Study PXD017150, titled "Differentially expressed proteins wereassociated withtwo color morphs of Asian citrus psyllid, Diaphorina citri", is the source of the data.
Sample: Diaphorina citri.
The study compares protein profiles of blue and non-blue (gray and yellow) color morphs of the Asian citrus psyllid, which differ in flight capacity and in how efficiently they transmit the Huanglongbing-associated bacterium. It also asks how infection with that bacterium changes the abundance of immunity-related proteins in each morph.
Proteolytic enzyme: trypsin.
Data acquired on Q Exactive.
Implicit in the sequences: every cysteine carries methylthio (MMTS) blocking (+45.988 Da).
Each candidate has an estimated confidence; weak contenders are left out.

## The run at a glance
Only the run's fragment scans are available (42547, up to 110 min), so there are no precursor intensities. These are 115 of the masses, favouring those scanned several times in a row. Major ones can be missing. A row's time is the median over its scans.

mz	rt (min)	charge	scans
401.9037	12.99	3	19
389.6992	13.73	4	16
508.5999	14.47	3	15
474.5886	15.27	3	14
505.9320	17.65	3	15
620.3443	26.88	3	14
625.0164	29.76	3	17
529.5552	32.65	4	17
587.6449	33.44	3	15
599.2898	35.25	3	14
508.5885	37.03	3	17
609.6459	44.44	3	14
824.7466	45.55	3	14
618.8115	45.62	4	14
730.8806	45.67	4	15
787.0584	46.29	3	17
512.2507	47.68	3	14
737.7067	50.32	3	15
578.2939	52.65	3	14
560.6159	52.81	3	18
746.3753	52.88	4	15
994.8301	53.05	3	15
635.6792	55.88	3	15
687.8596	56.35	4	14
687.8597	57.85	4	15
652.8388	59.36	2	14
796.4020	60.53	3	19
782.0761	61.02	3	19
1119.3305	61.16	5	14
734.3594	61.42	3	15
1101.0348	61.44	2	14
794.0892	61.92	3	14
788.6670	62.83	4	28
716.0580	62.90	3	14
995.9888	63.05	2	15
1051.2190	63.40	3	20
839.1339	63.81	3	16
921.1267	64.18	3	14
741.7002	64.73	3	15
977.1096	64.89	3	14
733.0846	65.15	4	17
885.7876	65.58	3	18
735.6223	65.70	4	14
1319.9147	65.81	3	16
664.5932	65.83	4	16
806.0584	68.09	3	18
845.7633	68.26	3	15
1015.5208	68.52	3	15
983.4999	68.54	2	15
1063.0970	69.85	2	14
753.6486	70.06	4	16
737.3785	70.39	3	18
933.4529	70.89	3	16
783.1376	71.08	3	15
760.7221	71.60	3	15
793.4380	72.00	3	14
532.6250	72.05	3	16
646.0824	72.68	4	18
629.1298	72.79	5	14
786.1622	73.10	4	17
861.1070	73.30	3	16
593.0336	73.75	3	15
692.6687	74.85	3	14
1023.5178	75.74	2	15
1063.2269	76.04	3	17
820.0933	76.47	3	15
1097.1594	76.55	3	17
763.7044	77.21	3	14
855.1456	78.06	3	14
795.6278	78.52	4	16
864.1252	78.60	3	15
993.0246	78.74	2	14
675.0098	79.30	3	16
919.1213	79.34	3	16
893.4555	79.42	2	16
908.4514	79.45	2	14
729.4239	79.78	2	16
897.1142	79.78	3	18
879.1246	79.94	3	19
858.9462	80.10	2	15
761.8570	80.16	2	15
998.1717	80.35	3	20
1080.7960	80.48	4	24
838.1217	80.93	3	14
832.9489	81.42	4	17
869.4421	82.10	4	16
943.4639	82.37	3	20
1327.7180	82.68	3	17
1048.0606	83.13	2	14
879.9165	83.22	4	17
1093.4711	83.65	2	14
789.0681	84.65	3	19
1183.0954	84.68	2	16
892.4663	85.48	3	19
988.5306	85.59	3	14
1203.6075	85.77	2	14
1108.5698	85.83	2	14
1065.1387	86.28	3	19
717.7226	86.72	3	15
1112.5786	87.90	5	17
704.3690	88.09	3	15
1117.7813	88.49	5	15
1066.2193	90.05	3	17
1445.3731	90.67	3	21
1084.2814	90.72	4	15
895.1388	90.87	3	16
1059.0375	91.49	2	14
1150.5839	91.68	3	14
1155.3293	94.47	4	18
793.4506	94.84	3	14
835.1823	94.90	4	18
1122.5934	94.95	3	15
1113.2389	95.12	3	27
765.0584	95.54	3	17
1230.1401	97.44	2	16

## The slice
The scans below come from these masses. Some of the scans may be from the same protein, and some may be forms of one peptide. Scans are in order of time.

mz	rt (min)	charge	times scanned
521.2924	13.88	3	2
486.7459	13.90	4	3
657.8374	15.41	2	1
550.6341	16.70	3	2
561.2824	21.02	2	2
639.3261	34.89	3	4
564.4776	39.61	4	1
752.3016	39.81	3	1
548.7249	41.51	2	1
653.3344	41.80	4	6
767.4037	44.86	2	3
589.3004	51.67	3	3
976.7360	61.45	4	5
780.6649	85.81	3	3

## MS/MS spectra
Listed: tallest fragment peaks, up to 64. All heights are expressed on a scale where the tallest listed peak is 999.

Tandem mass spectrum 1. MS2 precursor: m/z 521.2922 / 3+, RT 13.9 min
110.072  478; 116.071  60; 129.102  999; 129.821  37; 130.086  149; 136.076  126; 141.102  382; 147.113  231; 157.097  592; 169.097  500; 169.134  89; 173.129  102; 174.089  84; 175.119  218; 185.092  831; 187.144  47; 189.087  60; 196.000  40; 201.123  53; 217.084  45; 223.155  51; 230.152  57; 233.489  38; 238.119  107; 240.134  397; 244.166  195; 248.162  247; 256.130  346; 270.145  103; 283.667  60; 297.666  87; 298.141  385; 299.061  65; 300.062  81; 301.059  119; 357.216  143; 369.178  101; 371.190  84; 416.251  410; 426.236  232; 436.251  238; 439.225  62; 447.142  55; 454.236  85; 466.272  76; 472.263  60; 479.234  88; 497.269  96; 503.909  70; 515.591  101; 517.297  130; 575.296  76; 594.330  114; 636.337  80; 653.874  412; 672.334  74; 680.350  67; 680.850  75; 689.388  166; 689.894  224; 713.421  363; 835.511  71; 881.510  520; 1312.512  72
Annotated peaks:
147.113 y1
248.162 y2
416.251 y4
517.297 y5
713.421 y7
357.216 y7 2+
881.510 y9
653.874 y13 2+
436.251 y13 3+
689.388 y14 2+
185.092 b2
256.130 b3
129.102 y1-H2O
130.086 y1-NH3
230.152 y2-H2O
116.071 y2-NH3 2+
238.119 b3-H2O
157.097 a2
141.102 internal PA-CO
169.097 internal PA
173.129 internal VT-CO
201.123 internal VT
240.134 internal APA
270.145 internal TPA
298.141 internal PAE
369.178 internal APAE
371.190 internal TPAT
426.236 internal PAEK
689.894 y14 2+ 13C
Candidates:
1. SPAPAEKPAPVTPATK	0.99

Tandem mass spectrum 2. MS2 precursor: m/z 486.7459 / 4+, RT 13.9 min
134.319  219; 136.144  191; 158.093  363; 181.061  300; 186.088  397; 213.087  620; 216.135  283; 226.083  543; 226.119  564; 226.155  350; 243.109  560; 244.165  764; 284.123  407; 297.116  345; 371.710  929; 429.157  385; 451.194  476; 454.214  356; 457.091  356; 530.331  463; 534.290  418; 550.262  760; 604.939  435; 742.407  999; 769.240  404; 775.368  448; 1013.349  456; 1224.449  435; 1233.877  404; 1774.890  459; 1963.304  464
Annotated peaks:
244.165 y2
530.331 y5
742.407 y7
371.710 y7 2+
243.109 b2
226.155 y2-H2O
226.083 b2-NH3
284.123 internal APD
451.194 internal PDTH
550.262 internal PDTHV
Candidates:
1. NQNAPDTHVPQPDASKPK	0.60

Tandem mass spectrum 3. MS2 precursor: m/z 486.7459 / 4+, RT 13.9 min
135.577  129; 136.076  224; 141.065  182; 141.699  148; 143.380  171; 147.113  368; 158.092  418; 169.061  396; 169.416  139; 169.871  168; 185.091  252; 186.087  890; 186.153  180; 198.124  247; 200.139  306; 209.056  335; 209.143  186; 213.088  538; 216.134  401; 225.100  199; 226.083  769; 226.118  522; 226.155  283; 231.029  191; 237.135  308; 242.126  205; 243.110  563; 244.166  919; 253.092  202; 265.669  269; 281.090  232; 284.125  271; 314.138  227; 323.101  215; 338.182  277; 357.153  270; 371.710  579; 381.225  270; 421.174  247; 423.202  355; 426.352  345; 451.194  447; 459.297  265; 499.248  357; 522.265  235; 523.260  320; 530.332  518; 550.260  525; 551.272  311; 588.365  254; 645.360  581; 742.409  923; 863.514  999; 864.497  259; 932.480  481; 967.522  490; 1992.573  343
Annotated peaks:
147.113 y1
244.166 y2
459.297 y4
530.332 y5
265.669 y5 2+
645.360 y6
742.409 y7
371.710 y7 2+
967.522 y9
243.110 b2
357.153 b3
226.155 y2-H2O
225.100 b2-H2O
226.083 b2-NH3
284.125 internal APD
314.138 internal PDT
338.182 internal THV
451.194 internal PDTH
550.260 internal PDTHV
Candidates:
1. NQNAPDTHVPQPDASKPK	0.99

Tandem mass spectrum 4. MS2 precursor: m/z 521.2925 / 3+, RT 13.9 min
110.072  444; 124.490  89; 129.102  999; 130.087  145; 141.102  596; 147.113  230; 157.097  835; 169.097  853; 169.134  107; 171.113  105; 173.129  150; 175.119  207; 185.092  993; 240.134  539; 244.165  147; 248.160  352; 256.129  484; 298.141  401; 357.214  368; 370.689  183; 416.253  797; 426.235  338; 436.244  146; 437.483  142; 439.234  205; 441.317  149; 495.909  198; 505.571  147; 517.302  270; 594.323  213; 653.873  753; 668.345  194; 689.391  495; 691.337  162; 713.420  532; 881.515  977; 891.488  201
Same precursor as scan 1 and at about the same time. The peaks in common include scan 1's y2, y4, y5, y7, y7 2+, y9, y13 2+ and y14 2+.
Annotated peaks:
147.113 y1
248.160 y2
416.253 y4
517.302 y5
713.420 y7
357.214 y7 2+
881.515 y9
653.873 y13 2+
689.391 y14 2+
185.092 b2
256.129 b3
129.102 y1-H2O
130.087 y1-NH3
157.097 a2
141.102 internal PA-CO
169.097 internal PA
240.134 internal APA
298.141 internal PAE
426.235 internal PAEK
594.323 internal PAPAEK
Candidates:
1. SPAPAEKPAPVTPATK	0.99

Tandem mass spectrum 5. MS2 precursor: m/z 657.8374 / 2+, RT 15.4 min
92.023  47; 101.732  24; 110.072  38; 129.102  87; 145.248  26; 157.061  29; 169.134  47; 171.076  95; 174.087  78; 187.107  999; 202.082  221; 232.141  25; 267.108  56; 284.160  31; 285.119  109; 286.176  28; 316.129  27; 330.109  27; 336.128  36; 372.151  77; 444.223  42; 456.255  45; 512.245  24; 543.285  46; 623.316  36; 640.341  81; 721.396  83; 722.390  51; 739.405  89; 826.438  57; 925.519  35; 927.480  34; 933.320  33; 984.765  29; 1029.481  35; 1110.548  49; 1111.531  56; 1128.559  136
Annotated peaks:
187.107 y2
286.176 y3
925.519 y9
202.082 b2
1029.481 b10
1128.559 b11
285.119 b3-H2O
372.151 b4-H2O
1110.548 b11-H2O
1111.531 b11-NH3
174.087 a2
284.160 internal SPV
444.223 internal SNNK
456.255 internal NNKV
512.245 internal PVSNN
640.341 internal PVSNNK
Candidates:
1. NSTSPVSNNKVPA	0.90

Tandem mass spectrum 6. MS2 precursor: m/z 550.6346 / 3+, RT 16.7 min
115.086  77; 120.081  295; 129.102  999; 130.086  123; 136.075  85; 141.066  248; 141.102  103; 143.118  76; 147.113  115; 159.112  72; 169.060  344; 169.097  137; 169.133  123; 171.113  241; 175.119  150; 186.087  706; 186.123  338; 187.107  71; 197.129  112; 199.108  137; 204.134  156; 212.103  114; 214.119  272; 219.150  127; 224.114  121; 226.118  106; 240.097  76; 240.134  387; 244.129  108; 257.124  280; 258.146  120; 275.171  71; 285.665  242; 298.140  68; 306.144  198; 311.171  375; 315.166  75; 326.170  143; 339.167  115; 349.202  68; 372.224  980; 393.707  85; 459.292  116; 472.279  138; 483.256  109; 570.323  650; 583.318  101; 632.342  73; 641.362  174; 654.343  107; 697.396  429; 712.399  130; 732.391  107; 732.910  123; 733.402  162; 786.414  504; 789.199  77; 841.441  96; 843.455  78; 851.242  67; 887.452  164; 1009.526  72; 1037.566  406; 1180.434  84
Annotated peaks:
147.113 y1
204.134 y2
275.171 y3
372.224 y4
570.323 y6
285.665 y6 2+
641.362 y7
712.399 y8
841.441 y9
1037.566 y11
732.910 y15 2+
186.087 b2
257.124 b3
1009.526 b10
129.102 y1-H2O
130.086 y1-NH3
186.123 y2-H2O
187.107 y2-NH3
258.146 y3-NH3
169.060 b2-NH3
240.097 b3-NH3
339.167 b4-NH3
141.102 internal AP-CO
143.118 internal AV-CO
169.097 internal AP
169.133 internal PV-CO
171.113 internal AV
197.129 internal PV
199.108 internal PT
226.118 internal PAG
240.134 internal AAP
326.170 internal PVE
Candidates:
1. ANAVEKPVEAAPTPAGK	0.99

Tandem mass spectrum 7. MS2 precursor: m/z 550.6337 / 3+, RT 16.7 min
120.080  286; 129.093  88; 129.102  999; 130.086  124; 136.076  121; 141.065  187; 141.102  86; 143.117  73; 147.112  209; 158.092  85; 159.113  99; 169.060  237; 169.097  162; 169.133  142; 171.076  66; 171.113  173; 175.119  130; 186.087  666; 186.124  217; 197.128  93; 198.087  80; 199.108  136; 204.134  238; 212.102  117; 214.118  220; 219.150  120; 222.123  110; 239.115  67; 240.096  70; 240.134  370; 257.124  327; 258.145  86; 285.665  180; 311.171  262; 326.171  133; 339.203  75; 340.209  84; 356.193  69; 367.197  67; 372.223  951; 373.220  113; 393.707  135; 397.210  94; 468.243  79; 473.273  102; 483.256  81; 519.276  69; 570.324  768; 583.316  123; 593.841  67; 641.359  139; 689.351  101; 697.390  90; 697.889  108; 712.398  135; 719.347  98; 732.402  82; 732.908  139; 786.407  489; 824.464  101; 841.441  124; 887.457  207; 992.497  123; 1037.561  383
The same precursor as scan 6 and at about the same time. The peaks in common include scan 6's y4, y6, y6 2+, y7, y8, y9, y11 and y15 2+.
Annotated peaks:
147.112 y1
204.134 y2
372.223 y4
473.273 y5
570.324 y6
285.665 y6 2+
641.359 y7
712.398 y8
841.441 y9
1037.561 y11
697.390 y14 2+
732.908 y15 2+
186.087 b2
257.124 b3
356.193 b4
129.102 y1-H2O
130.086 y1-NH3
186.124 y2-H2O
258.145 y3-NH3
169.060 b2-NH3
239.115 b3-H2O
240.096 b3-NH3
992.497 b10-NH3
158.092 a2
141.102 internal AP-CO
143.117 internal AV-CO
169.097 internal AP
169.133 internal PV-CO
171.113 internal AV
197.128 internal PV
199.108 internal PT
240.134 internal AAP
326.171 internal PVE
367.197 internal APTP
397.210 internal PVEA
468.243 internal PVEAA
697.889 y14 2+ 13C
Candidates:
1. ANAVEKPVEAAPTPAGK	0.99

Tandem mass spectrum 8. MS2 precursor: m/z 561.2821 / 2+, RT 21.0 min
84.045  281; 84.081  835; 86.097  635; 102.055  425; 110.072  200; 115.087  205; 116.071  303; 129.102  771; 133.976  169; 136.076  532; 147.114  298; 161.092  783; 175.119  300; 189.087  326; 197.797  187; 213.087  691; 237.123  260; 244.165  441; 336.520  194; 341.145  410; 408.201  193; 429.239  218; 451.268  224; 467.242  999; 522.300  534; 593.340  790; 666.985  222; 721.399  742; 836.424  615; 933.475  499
Annotated peaks:
175.119 y1
451.268 y3
522.300 y4
593.340 y5
721.399 y6
836.424 y7
933.475 y8
467.242 y8 2+
189.087 b2
161.092 a2
213.087 internal PD
341.145 internal PDQ
84.045 imm(Q-NH3)
86.097 imm(L/I)
136.076 imm(Y)
Candidates:
1. TSPDQAALYR	0.99

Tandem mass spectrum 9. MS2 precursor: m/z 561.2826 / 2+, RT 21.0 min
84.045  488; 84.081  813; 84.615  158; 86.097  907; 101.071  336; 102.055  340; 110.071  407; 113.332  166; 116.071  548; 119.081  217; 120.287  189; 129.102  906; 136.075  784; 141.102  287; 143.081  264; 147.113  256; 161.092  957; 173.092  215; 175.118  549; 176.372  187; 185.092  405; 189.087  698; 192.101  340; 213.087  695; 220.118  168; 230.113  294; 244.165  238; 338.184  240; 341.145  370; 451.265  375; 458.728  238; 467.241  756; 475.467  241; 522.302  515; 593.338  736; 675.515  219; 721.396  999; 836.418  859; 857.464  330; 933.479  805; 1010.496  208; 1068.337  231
The same precursor as scan 8 and at about the same time. The peaks in common include scan 8's y1, y3, y4, y5, y6, y7, y8 and y8 2+.
Annotated peaks:
175.118 y1
338.184 y2
451.265 y3
522.302 y4
593.338 y5
721.396 y6
836.418 y7
933.479 y8
467.241 y8 2+
189.087 b2
458.728 y8-NH3 2+
161.092 a2
143.081 internal AA
185.092 internal SP
213.087 internal PD
341.145 internal PDQ
84.045 imm(Q-NH3)
86.097 imm(L/I)
101.071 imm(Q)
136.075 imm(Y)
Candidates:
1. TSPDQAALYR	0.99

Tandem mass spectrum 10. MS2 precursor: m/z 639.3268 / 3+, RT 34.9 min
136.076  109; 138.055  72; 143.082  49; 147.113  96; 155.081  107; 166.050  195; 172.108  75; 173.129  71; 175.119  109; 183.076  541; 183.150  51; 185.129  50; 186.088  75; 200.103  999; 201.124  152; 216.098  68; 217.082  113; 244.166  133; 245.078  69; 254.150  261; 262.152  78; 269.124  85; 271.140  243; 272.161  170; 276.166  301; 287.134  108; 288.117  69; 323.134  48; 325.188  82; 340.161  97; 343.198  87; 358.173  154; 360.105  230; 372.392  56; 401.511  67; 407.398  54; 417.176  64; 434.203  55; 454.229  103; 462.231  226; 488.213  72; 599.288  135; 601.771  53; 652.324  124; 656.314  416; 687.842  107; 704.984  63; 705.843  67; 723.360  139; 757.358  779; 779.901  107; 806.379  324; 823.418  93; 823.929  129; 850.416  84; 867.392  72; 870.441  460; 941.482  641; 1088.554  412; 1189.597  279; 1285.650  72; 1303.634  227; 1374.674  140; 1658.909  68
Annotated peaks:
175.119 y1
276.166 y2
462.231 y4
599.288 y5
656.314 y6
757.358 y7
870.441 y8
941.482 y9
1088.554 y10
1189.597 y11
1303.634 y12
652.324 y12 2+
1374.674 y13
687.842 y13 2+
723.360 y14 2+
779.901 y15 2+
823.418 y16 2+
200.103 b2
271.140 b3
358.173 b4
850.416 y17-NH3 2+
183.076 b2-NH3
340.161 b4-H2O
454.229 b5-NH3
172.108 a2
143.082 internal AA
173.129 internal SL-CO
185.129 internal LA
186.088 internal AN
201.124 internal SL
216.098 internal NT
254.150 internal ASL-H2O
269.124 internal QAS-H2O
272.161 internal ASL
287.134 internal QAS
288.117 internal GET
343.198 internal ASLA
434.203 internal ANTF
Candidates:
1. AQASLAANTFAITGHGETR	0.99

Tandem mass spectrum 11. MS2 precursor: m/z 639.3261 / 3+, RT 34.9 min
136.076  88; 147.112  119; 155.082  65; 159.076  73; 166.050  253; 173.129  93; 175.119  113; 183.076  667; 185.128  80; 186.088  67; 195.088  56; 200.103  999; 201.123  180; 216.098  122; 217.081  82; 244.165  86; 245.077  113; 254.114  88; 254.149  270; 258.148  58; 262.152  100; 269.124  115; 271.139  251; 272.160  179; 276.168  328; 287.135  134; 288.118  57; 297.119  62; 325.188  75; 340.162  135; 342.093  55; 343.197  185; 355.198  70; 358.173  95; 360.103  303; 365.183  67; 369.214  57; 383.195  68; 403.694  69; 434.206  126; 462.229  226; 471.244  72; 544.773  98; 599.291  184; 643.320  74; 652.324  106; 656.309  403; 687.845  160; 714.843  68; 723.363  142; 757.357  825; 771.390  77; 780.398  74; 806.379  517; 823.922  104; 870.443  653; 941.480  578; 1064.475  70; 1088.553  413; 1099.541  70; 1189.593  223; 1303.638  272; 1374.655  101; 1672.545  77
The same precursor as scan 10 and at about the same time. Recurring here: that scan's y9, y10, y11, y12, y12 2+, y13, y13 2+ and y14 2+.
Annotated peaks:
175.119 y1
276.168 y2
462.229 y4
599.291 y5
656.309 y6
757.357 y7
870.443 y8
941.480 y9
471.244 y9 2+
1088.553 y10
544.773 y10 2+
1189.593 y11
1303.638 y12
652.324 y12 2+
1374.655 y13
687.845 y13 2+
723.363 y14 2+
200.103 b2
271.139 b3
358.173 b4
643.320 y12-H2O 2+
714.843 y14-NH3 2+
771.390 y15-NH3 2+
183.076 b2-NH3
254.114 b3-NH3
340.162 b4-H2O
159.076 internal AS
173.129 internal SL-CO
185.128 internal LA
186.088 internal AN
195.088 internal GH
201.123 internal SL
216.098 internal NT
254.149 internal ASL-H2O
269.124 internal QAS-H2O
272.160 internal ASL
287.135 internal QAS
288.118 internal GET
343.197 internal ASLA
434.206 internal ANTF
Candidates:
1. AQASLAANTFAITGHGETR	0.99

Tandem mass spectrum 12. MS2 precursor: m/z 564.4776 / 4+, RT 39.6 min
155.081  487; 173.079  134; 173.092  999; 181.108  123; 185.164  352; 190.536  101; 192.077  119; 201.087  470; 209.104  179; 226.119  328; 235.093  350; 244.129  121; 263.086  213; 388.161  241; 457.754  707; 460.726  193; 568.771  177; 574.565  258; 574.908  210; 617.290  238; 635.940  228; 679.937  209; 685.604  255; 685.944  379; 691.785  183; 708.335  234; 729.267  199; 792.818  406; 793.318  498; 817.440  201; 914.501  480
Annotated peaks:
460.726 y8 2+
617.290 y11 2+
691.785 y12 2+
792.818 y14 2+
574.565 y15 3+
635.940 y17 3+
685.604 y18 3+
201.087 b2
244.129 y2-NH3
173.092 a2
685.944 y18 3+ 13C
793.318 y14 2+ 13C
Candidates:
1. AECLAHSDCPTDRPSCLGNK	0.90

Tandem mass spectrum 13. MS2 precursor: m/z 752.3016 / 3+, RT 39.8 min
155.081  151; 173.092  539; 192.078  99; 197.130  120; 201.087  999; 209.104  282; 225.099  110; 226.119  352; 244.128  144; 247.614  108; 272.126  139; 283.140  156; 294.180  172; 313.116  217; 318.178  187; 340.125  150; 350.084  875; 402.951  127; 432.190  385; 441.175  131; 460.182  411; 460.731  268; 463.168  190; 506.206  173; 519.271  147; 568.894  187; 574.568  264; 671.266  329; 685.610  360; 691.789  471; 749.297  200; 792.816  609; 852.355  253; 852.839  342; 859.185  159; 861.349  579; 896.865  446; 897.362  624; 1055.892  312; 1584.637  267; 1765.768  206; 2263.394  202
Same neutral mass as scan 12, at another charge and at about the same time. The peaks in common include scan 12's b2, y8 2+, y12 2+, y14 2+ and y18 3+.
Annotated peaks:
318.178 y3
460.731 y8 2+
691.789 y12 2+
749.297 y13 2+
1584.637 y14
792.816 y14 2+
861.349 y15 2+
896.865 y16 2+
685.610 y18 3+
201.087 b2
350.084 b3
463.168 b4
671.266 b6
244.128 y2-NH3
852.839 y15-NH3 2+
173.092 a2
209.104 internal AH
225.099 internal HS
340.125 internal HSD
897.362 y16 2+ 13C
Candidates:
1. AECLAHSDCPTDRPSCLGNK	0.90

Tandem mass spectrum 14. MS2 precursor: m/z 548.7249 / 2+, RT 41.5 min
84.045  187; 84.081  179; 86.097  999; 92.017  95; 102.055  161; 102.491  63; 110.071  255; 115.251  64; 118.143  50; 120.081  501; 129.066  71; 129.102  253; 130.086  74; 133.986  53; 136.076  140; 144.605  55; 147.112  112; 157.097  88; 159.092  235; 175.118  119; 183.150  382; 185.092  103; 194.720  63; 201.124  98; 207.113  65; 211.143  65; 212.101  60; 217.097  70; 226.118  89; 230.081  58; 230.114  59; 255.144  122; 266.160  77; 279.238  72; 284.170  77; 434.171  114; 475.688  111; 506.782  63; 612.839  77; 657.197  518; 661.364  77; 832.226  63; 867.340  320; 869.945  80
Annotated peaks:
175.118 y1
657.197 y5
867.340 y7
434.171 y7 2+
129.066 b2
230.114 b3
255.144 y2-NH3
475.688 y8-H2O 2+
212.101 b3-H2O
86.097 imm(L/I)
Candidates:
1. GATPICSCPR	0.90

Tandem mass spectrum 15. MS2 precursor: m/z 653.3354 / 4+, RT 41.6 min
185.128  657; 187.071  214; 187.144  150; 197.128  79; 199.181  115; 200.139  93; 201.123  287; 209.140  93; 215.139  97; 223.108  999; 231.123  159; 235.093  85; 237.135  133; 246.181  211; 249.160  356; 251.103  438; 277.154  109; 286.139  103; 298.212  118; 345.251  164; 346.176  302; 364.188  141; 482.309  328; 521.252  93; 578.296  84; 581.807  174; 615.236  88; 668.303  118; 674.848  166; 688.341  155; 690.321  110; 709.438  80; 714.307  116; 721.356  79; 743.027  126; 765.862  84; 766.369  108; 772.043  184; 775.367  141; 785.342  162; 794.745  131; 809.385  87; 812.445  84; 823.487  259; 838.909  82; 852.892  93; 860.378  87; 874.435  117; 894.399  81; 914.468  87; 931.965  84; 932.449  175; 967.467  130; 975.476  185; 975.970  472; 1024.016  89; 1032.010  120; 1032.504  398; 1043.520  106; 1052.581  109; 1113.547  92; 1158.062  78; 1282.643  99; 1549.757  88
Annotated peaks: no ion series assigned
Candidates: unidentified

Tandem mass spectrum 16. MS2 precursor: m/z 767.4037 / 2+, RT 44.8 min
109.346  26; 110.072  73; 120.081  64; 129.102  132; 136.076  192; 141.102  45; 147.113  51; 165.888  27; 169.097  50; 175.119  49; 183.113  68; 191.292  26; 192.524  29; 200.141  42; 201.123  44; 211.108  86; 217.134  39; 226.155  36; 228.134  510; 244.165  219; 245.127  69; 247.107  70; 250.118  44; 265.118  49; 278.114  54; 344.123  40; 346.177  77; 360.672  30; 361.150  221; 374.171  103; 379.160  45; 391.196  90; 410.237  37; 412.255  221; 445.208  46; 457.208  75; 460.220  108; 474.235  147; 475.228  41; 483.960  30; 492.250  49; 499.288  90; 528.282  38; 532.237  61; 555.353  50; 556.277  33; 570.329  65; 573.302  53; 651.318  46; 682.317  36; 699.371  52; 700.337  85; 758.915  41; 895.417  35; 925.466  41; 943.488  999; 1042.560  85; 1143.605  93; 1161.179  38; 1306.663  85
Annotated peaks:
147.113 y1
244.165 y2
412.255 y4
499.288 y5
570.329 y6
699.371 y7
943.488 y9
1042.560 y10
1143.605 y11
1306.663 y12
228.134 b2
391.196 b3
492.250 b4
129.102 y1-H2O
226.155 y2-H2O
925.466 y9-H2O
211.108 b2-NH3
374.171 b3-NH3
474.235 b4-H2O
573.302 b5-H2O
200.141 a2
141.102 internal PA-CO
169.097 internal PA
183.113 internal TV-H2O
201.123 internal TV
217.134 internal PF-CO
245.127 internal PF
247.107 internal YT-H2O
250.118 internal NY-CO
265.118 internal YT
278.114 internal NY
361.150 internal NYT-H2O
379.160 internal NYT
445.208 internal PFEA
532.237 internal PFEAS
120.081 imm(F)
136.076 imm(Y)
Candidates:
1. INYTVPFEASPAPK	0.99

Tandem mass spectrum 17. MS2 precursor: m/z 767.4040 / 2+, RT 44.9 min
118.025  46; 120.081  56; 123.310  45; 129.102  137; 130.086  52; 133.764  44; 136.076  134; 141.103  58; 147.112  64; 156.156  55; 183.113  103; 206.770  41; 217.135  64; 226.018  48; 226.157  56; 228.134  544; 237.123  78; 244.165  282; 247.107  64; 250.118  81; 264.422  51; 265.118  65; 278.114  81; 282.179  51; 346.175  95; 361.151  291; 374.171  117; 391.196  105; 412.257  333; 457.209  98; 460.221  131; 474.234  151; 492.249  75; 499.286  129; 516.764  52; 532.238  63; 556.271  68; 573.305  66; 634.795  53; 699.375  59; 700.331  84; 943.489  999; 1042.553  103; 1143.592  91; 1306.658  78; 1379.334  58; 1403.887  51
Same precursor as scan 16 and at about the same time. Shared peaks include that scan's y2, y4, y5, y7, y9, y10, y11 and y12.
Annotated peaks:
147.112 y1
244.165 y2
412.257 y4
499.286 y5
699.375 y7
943.489 y9
1042.553 y10
1143.592 y11
1306.658 y12
228.134 b2
391.196 b3
492.249 b4
129.102 y1-H2O
130.086 y1-NH3
226.157 y2-H2O
374.171 b3-NH3
474.234 b4-H2O
573.305 b5-H2O
237.123 internal YT-CO
247.107 internal YT-H2O
250.118 internal NY-CO
265.118 internal YT
278.114 internal NY
532.238 internal PFEAS
120.081 imm(F)
136.076 imm(Y)
Candidates:
1. INYTVPFEASPAPK	0.99

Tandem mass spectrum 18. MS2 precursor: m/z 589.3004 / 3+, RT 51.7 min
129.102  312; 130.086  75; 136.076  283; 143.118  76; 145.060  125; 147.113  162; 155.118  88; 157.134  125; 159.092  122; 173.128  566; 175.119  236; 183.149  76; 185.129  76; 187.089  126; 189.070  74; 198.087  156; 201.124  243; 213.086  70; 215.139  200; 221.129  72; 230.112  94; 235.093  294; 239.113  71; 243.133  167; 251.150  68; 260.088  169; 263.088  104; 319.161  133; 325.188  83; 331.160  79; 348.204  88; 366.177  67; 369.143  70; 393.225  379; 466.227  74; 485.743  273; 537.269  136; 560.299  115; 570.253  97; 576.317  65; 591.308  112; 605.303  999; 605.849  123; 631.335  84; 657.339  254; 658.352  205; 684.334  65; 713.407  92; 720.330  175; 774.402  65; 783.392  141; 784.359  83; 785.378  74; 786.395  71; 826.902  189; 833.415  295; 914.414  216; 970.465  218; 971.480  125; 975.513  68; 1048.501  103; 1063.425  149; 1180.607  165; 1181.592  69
Annotated peaks:
175.119 y1
393.225 y3
605.303 y5
720.330 y6
833.415 y7
970.465 y8
485.743 y8 2+
1180.607 y10
783.392 y14 2+
826.902 y15 2+
201.124 b2
173.128 a2
260.088 internal SGD
325.188 internal NPL
348.204 internal PLH
366.177 internal HID
576.317 internal PLHID
Candidates:
1. LSGDVNPLHIDPDFAR	0.99

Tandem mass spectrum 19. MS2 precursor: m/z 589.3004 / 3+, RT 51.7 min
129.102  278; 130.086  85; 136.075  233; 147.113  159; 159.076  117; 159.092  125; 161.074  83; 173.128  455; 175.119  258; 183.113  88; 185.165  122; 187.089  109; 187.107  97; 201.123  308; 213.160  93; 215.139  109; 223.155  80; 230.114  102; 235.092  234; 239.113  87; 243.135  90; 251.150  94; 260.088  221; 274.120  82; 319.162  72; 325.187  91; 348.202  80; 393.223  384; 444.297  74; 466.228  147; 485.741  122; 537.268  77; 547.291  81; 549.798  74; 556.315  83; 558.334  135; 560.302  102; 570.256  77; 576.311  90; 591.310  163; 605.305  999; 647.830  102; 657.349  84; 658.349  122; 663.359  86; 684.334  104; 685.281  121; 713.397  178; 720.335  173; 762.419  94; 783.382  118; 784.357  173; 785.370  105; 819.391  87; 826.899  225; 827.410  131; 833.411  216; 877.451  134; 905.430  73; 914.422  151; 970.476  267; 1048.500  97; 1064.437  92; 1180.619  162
The same precursor as scan 18 and at about the same time. Shared peaks include that scan's y5, y6, y7, y8, y8 2+, y10, y14 2+ and y15 2+.
Annotated peaks:
175.119 y1
393.223 y3
605.305 y5
720.335 y6
833.411 y7
970.476 y8
485.741 y8 2+
1180.619 y10
647.830 y11 2+
783.382 y14 2+
826.899 y15 2+
201.123 b2
183.113 b2-H2O
173.128 a2
223.155 internal LH-CO
251.150 internal LH
260.088 internal SGD
325.187 internal NPL
348.202 internal PLH
576.311 internal PLHID
Candidates:
1. LSGDVNPLHIDPDFAR	0.99

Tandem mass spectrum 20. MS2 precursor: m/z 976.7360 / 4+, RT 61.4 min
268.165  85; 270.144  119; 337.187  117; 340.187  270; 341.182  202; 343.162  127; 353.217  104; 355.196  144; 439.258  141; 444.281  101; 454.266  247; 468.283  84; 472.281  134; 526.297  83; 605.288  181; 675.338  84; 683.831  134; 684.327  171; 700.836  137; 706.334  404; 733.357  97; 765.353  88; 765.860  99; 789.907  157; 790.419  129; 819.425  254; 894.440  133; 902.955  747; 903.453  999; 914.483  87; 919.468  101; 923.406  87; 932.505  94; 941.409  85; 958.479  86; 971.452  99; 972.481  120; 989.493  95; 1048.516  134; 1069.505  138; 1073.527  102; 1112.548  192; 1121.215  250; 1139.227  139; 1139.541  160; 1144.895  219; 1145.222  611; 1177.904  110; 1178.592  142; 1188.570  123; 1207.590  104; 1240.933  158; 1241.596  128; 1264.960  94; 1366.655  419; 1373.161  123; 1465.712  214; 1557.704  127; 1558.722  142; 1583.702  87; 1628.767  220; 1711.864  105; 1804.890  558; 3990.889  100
Annotated peaks:
790.419 y7
919.468 y8
1048.516 y9
1366.655 y12
683.831 y12 2+
1465.712 y13
733.357 y13 2+
789.907 y14 2+
1804.890 y16
902.955 y16 2+
1373.161 y24 2+
958.479 y25 3+
1121.215 y31 3+
1144.895 y32 3+
1177.904 y33 3+
472.281 b5
894.440 y16-NH3 2+
268.165 b3-H2O
355.196 b4-H2O
454.266 b5-H2O
444.281 a5
972.481 parent-NH3 4+
340.187 internal PIE
439.258 internal VPEL
468.283 internal KPIE
684.327 y12 2+ 13C
903.453 y16 2+ 13C
1145.222 y32 3+ 13C
Candidates:
1. LATSVAGSGSTVKPIEEEDEVPELVGNFEEASKEEVK	0.90

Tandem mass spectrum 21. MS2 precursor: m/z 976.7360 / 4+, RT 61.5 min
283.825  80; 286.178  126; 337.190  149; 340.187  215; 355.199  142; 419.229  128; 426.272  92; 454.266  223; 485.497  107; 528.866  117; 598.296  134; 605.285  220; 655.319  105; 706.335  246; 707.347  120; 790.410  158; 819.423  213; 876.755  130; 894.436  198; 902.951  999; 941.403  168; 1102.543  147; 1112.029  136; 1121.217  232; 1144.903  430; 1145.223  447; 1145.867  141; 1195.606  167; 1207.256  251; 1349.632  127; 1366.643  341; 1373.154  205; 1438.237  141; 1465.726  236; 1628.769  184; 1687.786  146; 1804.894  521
Same precursor as scan 20 and at about the same time. The peaks in common include that scan's y12, y13, y16, y16 2+, y24 2+, y31 3+ and y32 3+.
Annotated peaks:
1195.606 y10
598.296 y10 2+
655.319 y11 2+
1366.643 y12
1465.726 y13
1804.894 y16
902.951 y16 2+
1373.154 y24 2+
1121.217 y31 3+
1144.903 y32 3+
286.178 b3
1349.632 y12-NH3
894.436 y16-NH3 2+
355.199 b4-H2O
454.266 b5-H2O
340.187 internal PIE
426.272 internal TVKP
Candidates:
1. LATSVAGSGSTVKPIEEEDEVPELVGNFEEASKEEVK	0.90

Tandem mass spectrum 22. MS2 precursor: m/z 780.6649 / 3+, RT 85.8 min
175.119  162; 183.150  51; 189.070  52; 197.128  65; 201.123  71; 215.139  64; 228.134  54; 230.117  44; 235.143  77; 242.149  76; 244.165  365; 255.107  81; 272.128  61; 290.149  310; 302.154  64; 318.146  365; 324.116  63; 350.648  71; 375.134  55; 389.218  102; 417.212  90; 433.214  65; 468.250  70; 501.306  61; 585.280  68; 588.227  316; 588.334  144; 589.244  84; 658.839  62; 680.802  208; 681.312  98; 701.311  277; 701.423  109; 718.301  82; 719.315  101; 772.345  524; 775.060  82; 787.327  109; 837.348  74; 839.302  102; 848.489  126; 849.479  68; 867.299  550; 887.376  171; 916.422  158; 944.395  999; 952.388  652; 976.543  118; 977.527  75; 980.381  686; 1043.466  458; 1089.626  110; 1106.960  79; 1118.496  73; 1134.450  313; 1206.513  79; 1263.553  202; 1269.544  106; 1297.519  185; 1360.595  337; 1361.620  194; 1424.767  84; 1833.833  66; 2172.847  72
Annotated peaks:
175.119 y1
324.116 y2
588.227 y4
701.311 y5
772.345 y6
887.376 y7
944.395 y8
1043.466 y9
1206.513 y10
1263.553 y11
1360.595 y12
680.802 y12 2+
468.250 b4
718.301 b6
867.299 b7
980.381 b8
1134.450 b10
1297.519 b11
255.107 b2-NH3
350.648 b6-H2O 2+
839.302 a7
952.388 a8
197.128 internal PV
215.139 internal LT
318.146 internal PGY
417.212 internal PGYV
Candidates:
1. DRPVCTCLPGYVGDALTYCR	0.99
Likely also present: VAMQDATAQMAMLQFISSGLPK (3+, m/z 780.06): y2 244.165, b3 302.154, y5 501.306, y6 588.334, y7 701.423, y8 848.489, b9 916.422, y9 976.543, y10 1089.626, b11 1118.496

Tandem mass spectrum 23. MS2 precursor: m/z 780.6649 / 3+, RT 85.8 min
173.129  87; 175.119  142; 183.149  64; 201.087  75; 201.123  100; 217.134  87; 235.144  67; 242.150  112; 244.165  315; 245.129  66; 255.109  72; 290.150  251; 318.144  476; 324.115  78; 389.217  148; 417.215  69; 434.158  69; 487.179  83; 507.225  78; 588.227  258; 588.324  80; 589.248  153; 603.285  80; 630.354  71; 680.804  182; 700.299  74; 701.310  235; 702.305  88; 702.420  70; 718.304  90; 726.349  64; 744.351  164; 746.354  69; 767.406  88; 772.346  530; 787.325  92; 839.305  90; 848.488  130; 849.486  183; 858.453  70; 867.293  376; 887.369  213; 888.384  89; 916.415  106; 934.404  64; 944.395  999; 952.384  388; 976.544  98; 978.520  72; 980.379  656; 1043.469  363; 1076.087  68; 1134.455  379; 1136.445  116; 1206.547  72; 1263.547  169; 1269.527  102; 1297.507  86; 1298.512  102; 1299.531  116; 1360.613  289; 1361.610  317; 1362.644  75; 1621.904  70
Same precursor as scan 22 and at about the same time. Shared peaks include that scan's y5, y6, y7, y8, y9, y11, y12 and y12 2+.
Annotated peaks:
175.119 y1
324.115 y2
487.179 y3
588.227 y4
701.310 y5
772.346 y6
887.369 y7
944.395 y8
1043.469 y9
1263.547 y11
1360.613 y12
680.804 y12 2+
718.304 b6
867.293 b7
434.158 b7 2+
980.379 b8
1134.455 b10
1297.507 b11
255.109 b2-NH3
839.305 a7
952.384 a8
1269.527 a11
318.144 internal PGY
417.215 internal PGYV
1298.512 b11 13C
1361.610 y12 13C
Candidates:
1. DRPVCTCLPGYVGDALTYCR	0.99

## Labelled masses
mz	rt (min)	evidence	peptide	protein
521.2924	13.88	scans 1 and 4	SPAPAEKPAPVTPATK	Proteoglycan 4-like (A0A3Q0INY9)
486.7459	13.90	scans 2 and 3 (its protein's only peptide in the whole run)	NQNAPDTHVPQPDASKPK	Neural Wiskott-Aldrich syndrome protein-like (A0A3Q0IQW0) (rests on one peptide)
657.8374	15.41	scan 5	NSTSPVSNNKVPA	Transcription factor BTF3 (A0A1S3CXX8)
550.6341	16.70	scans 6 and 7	ANAVEKPVEAAPTPAGK	Proteoglycan 4-like (A0A3Q0INY9)
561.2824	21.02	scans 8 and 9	TSPDQAALYR	LOW QUALITY PROTEIN: peroxisomal multifunctional enzyme type 2 (A0A1S4EJW6)
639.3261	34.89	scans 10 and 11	AQASLAANTFAITGHGETR	Transcription factor BTF3 (A0A1S3CXX8)
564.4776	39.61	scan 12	AECLAHSDCPTDRPSCLGNK	Neurogenic locus Notch protein (A0A3Q0JD55)
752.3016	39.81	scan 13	AECLAHSDCPTDRPSCLGNK	Neurogenic locus Notch protein (A0A3Q0JD55)
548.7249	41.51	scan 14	GATPICSCPR	Neurogenic locus Notch protein (A0A3Q0JD55)
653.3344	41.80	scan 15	unknown	-
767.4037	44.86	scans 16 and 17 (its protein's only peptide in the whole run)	INYTVPFEASPAPK	Twitchin-like (A0A1S3D6W1) (rests on one peptide)
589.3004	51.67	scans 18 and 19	LSGDVNPLHIDPDFAR	LOW QUALITY PROTEIN: peroxisomal multifunctional enzyme type 2 (A0A1S4EJW6)
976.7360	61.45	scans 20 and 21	LATSVAGSGSTVKPIEEEDEVPELVGNFEEASKEEVK	Transcription factor BTF3 (A0A1S3CXX8)
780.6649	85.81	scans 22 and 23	DRPVCTCLPGYVGDALTYCR	Neurogenic locus Notch protein (A0A3Q0JD55)

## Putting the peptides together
- Scans 1, 4, 6 and 7: 2 peptides of Proteoglycan 4-like (LOC103524980, A0A3Q0INY9). These scans cover residues 342-358 and 392-407 of its 533 residues.
- Scans 5, 10, 11, 20 and 21: 3 peptides of Transcription factor BTF3 (LOC103507363, A0A1S3CXX8). These scans cover residues 86-104, 128-164 and 177-189 of its 189 residues.
- Scans 8, 9, 18 and 19: 2 peptides of LOW QUALITY PROTEIN: peroxisomal multifunctional enzyme type 2 (LOC108253294, A0A1S4EJW6). These scans cover residues 168-193 of its 445 residues.
- Scans 12, 13, 14, 22 and 23: 3 peptides of Neurogenic locus Notch protein (LOC103518894, A0A3Q0JD55). These scans cover residues 227-246, 265-274 and 314-333 of its 395 residues.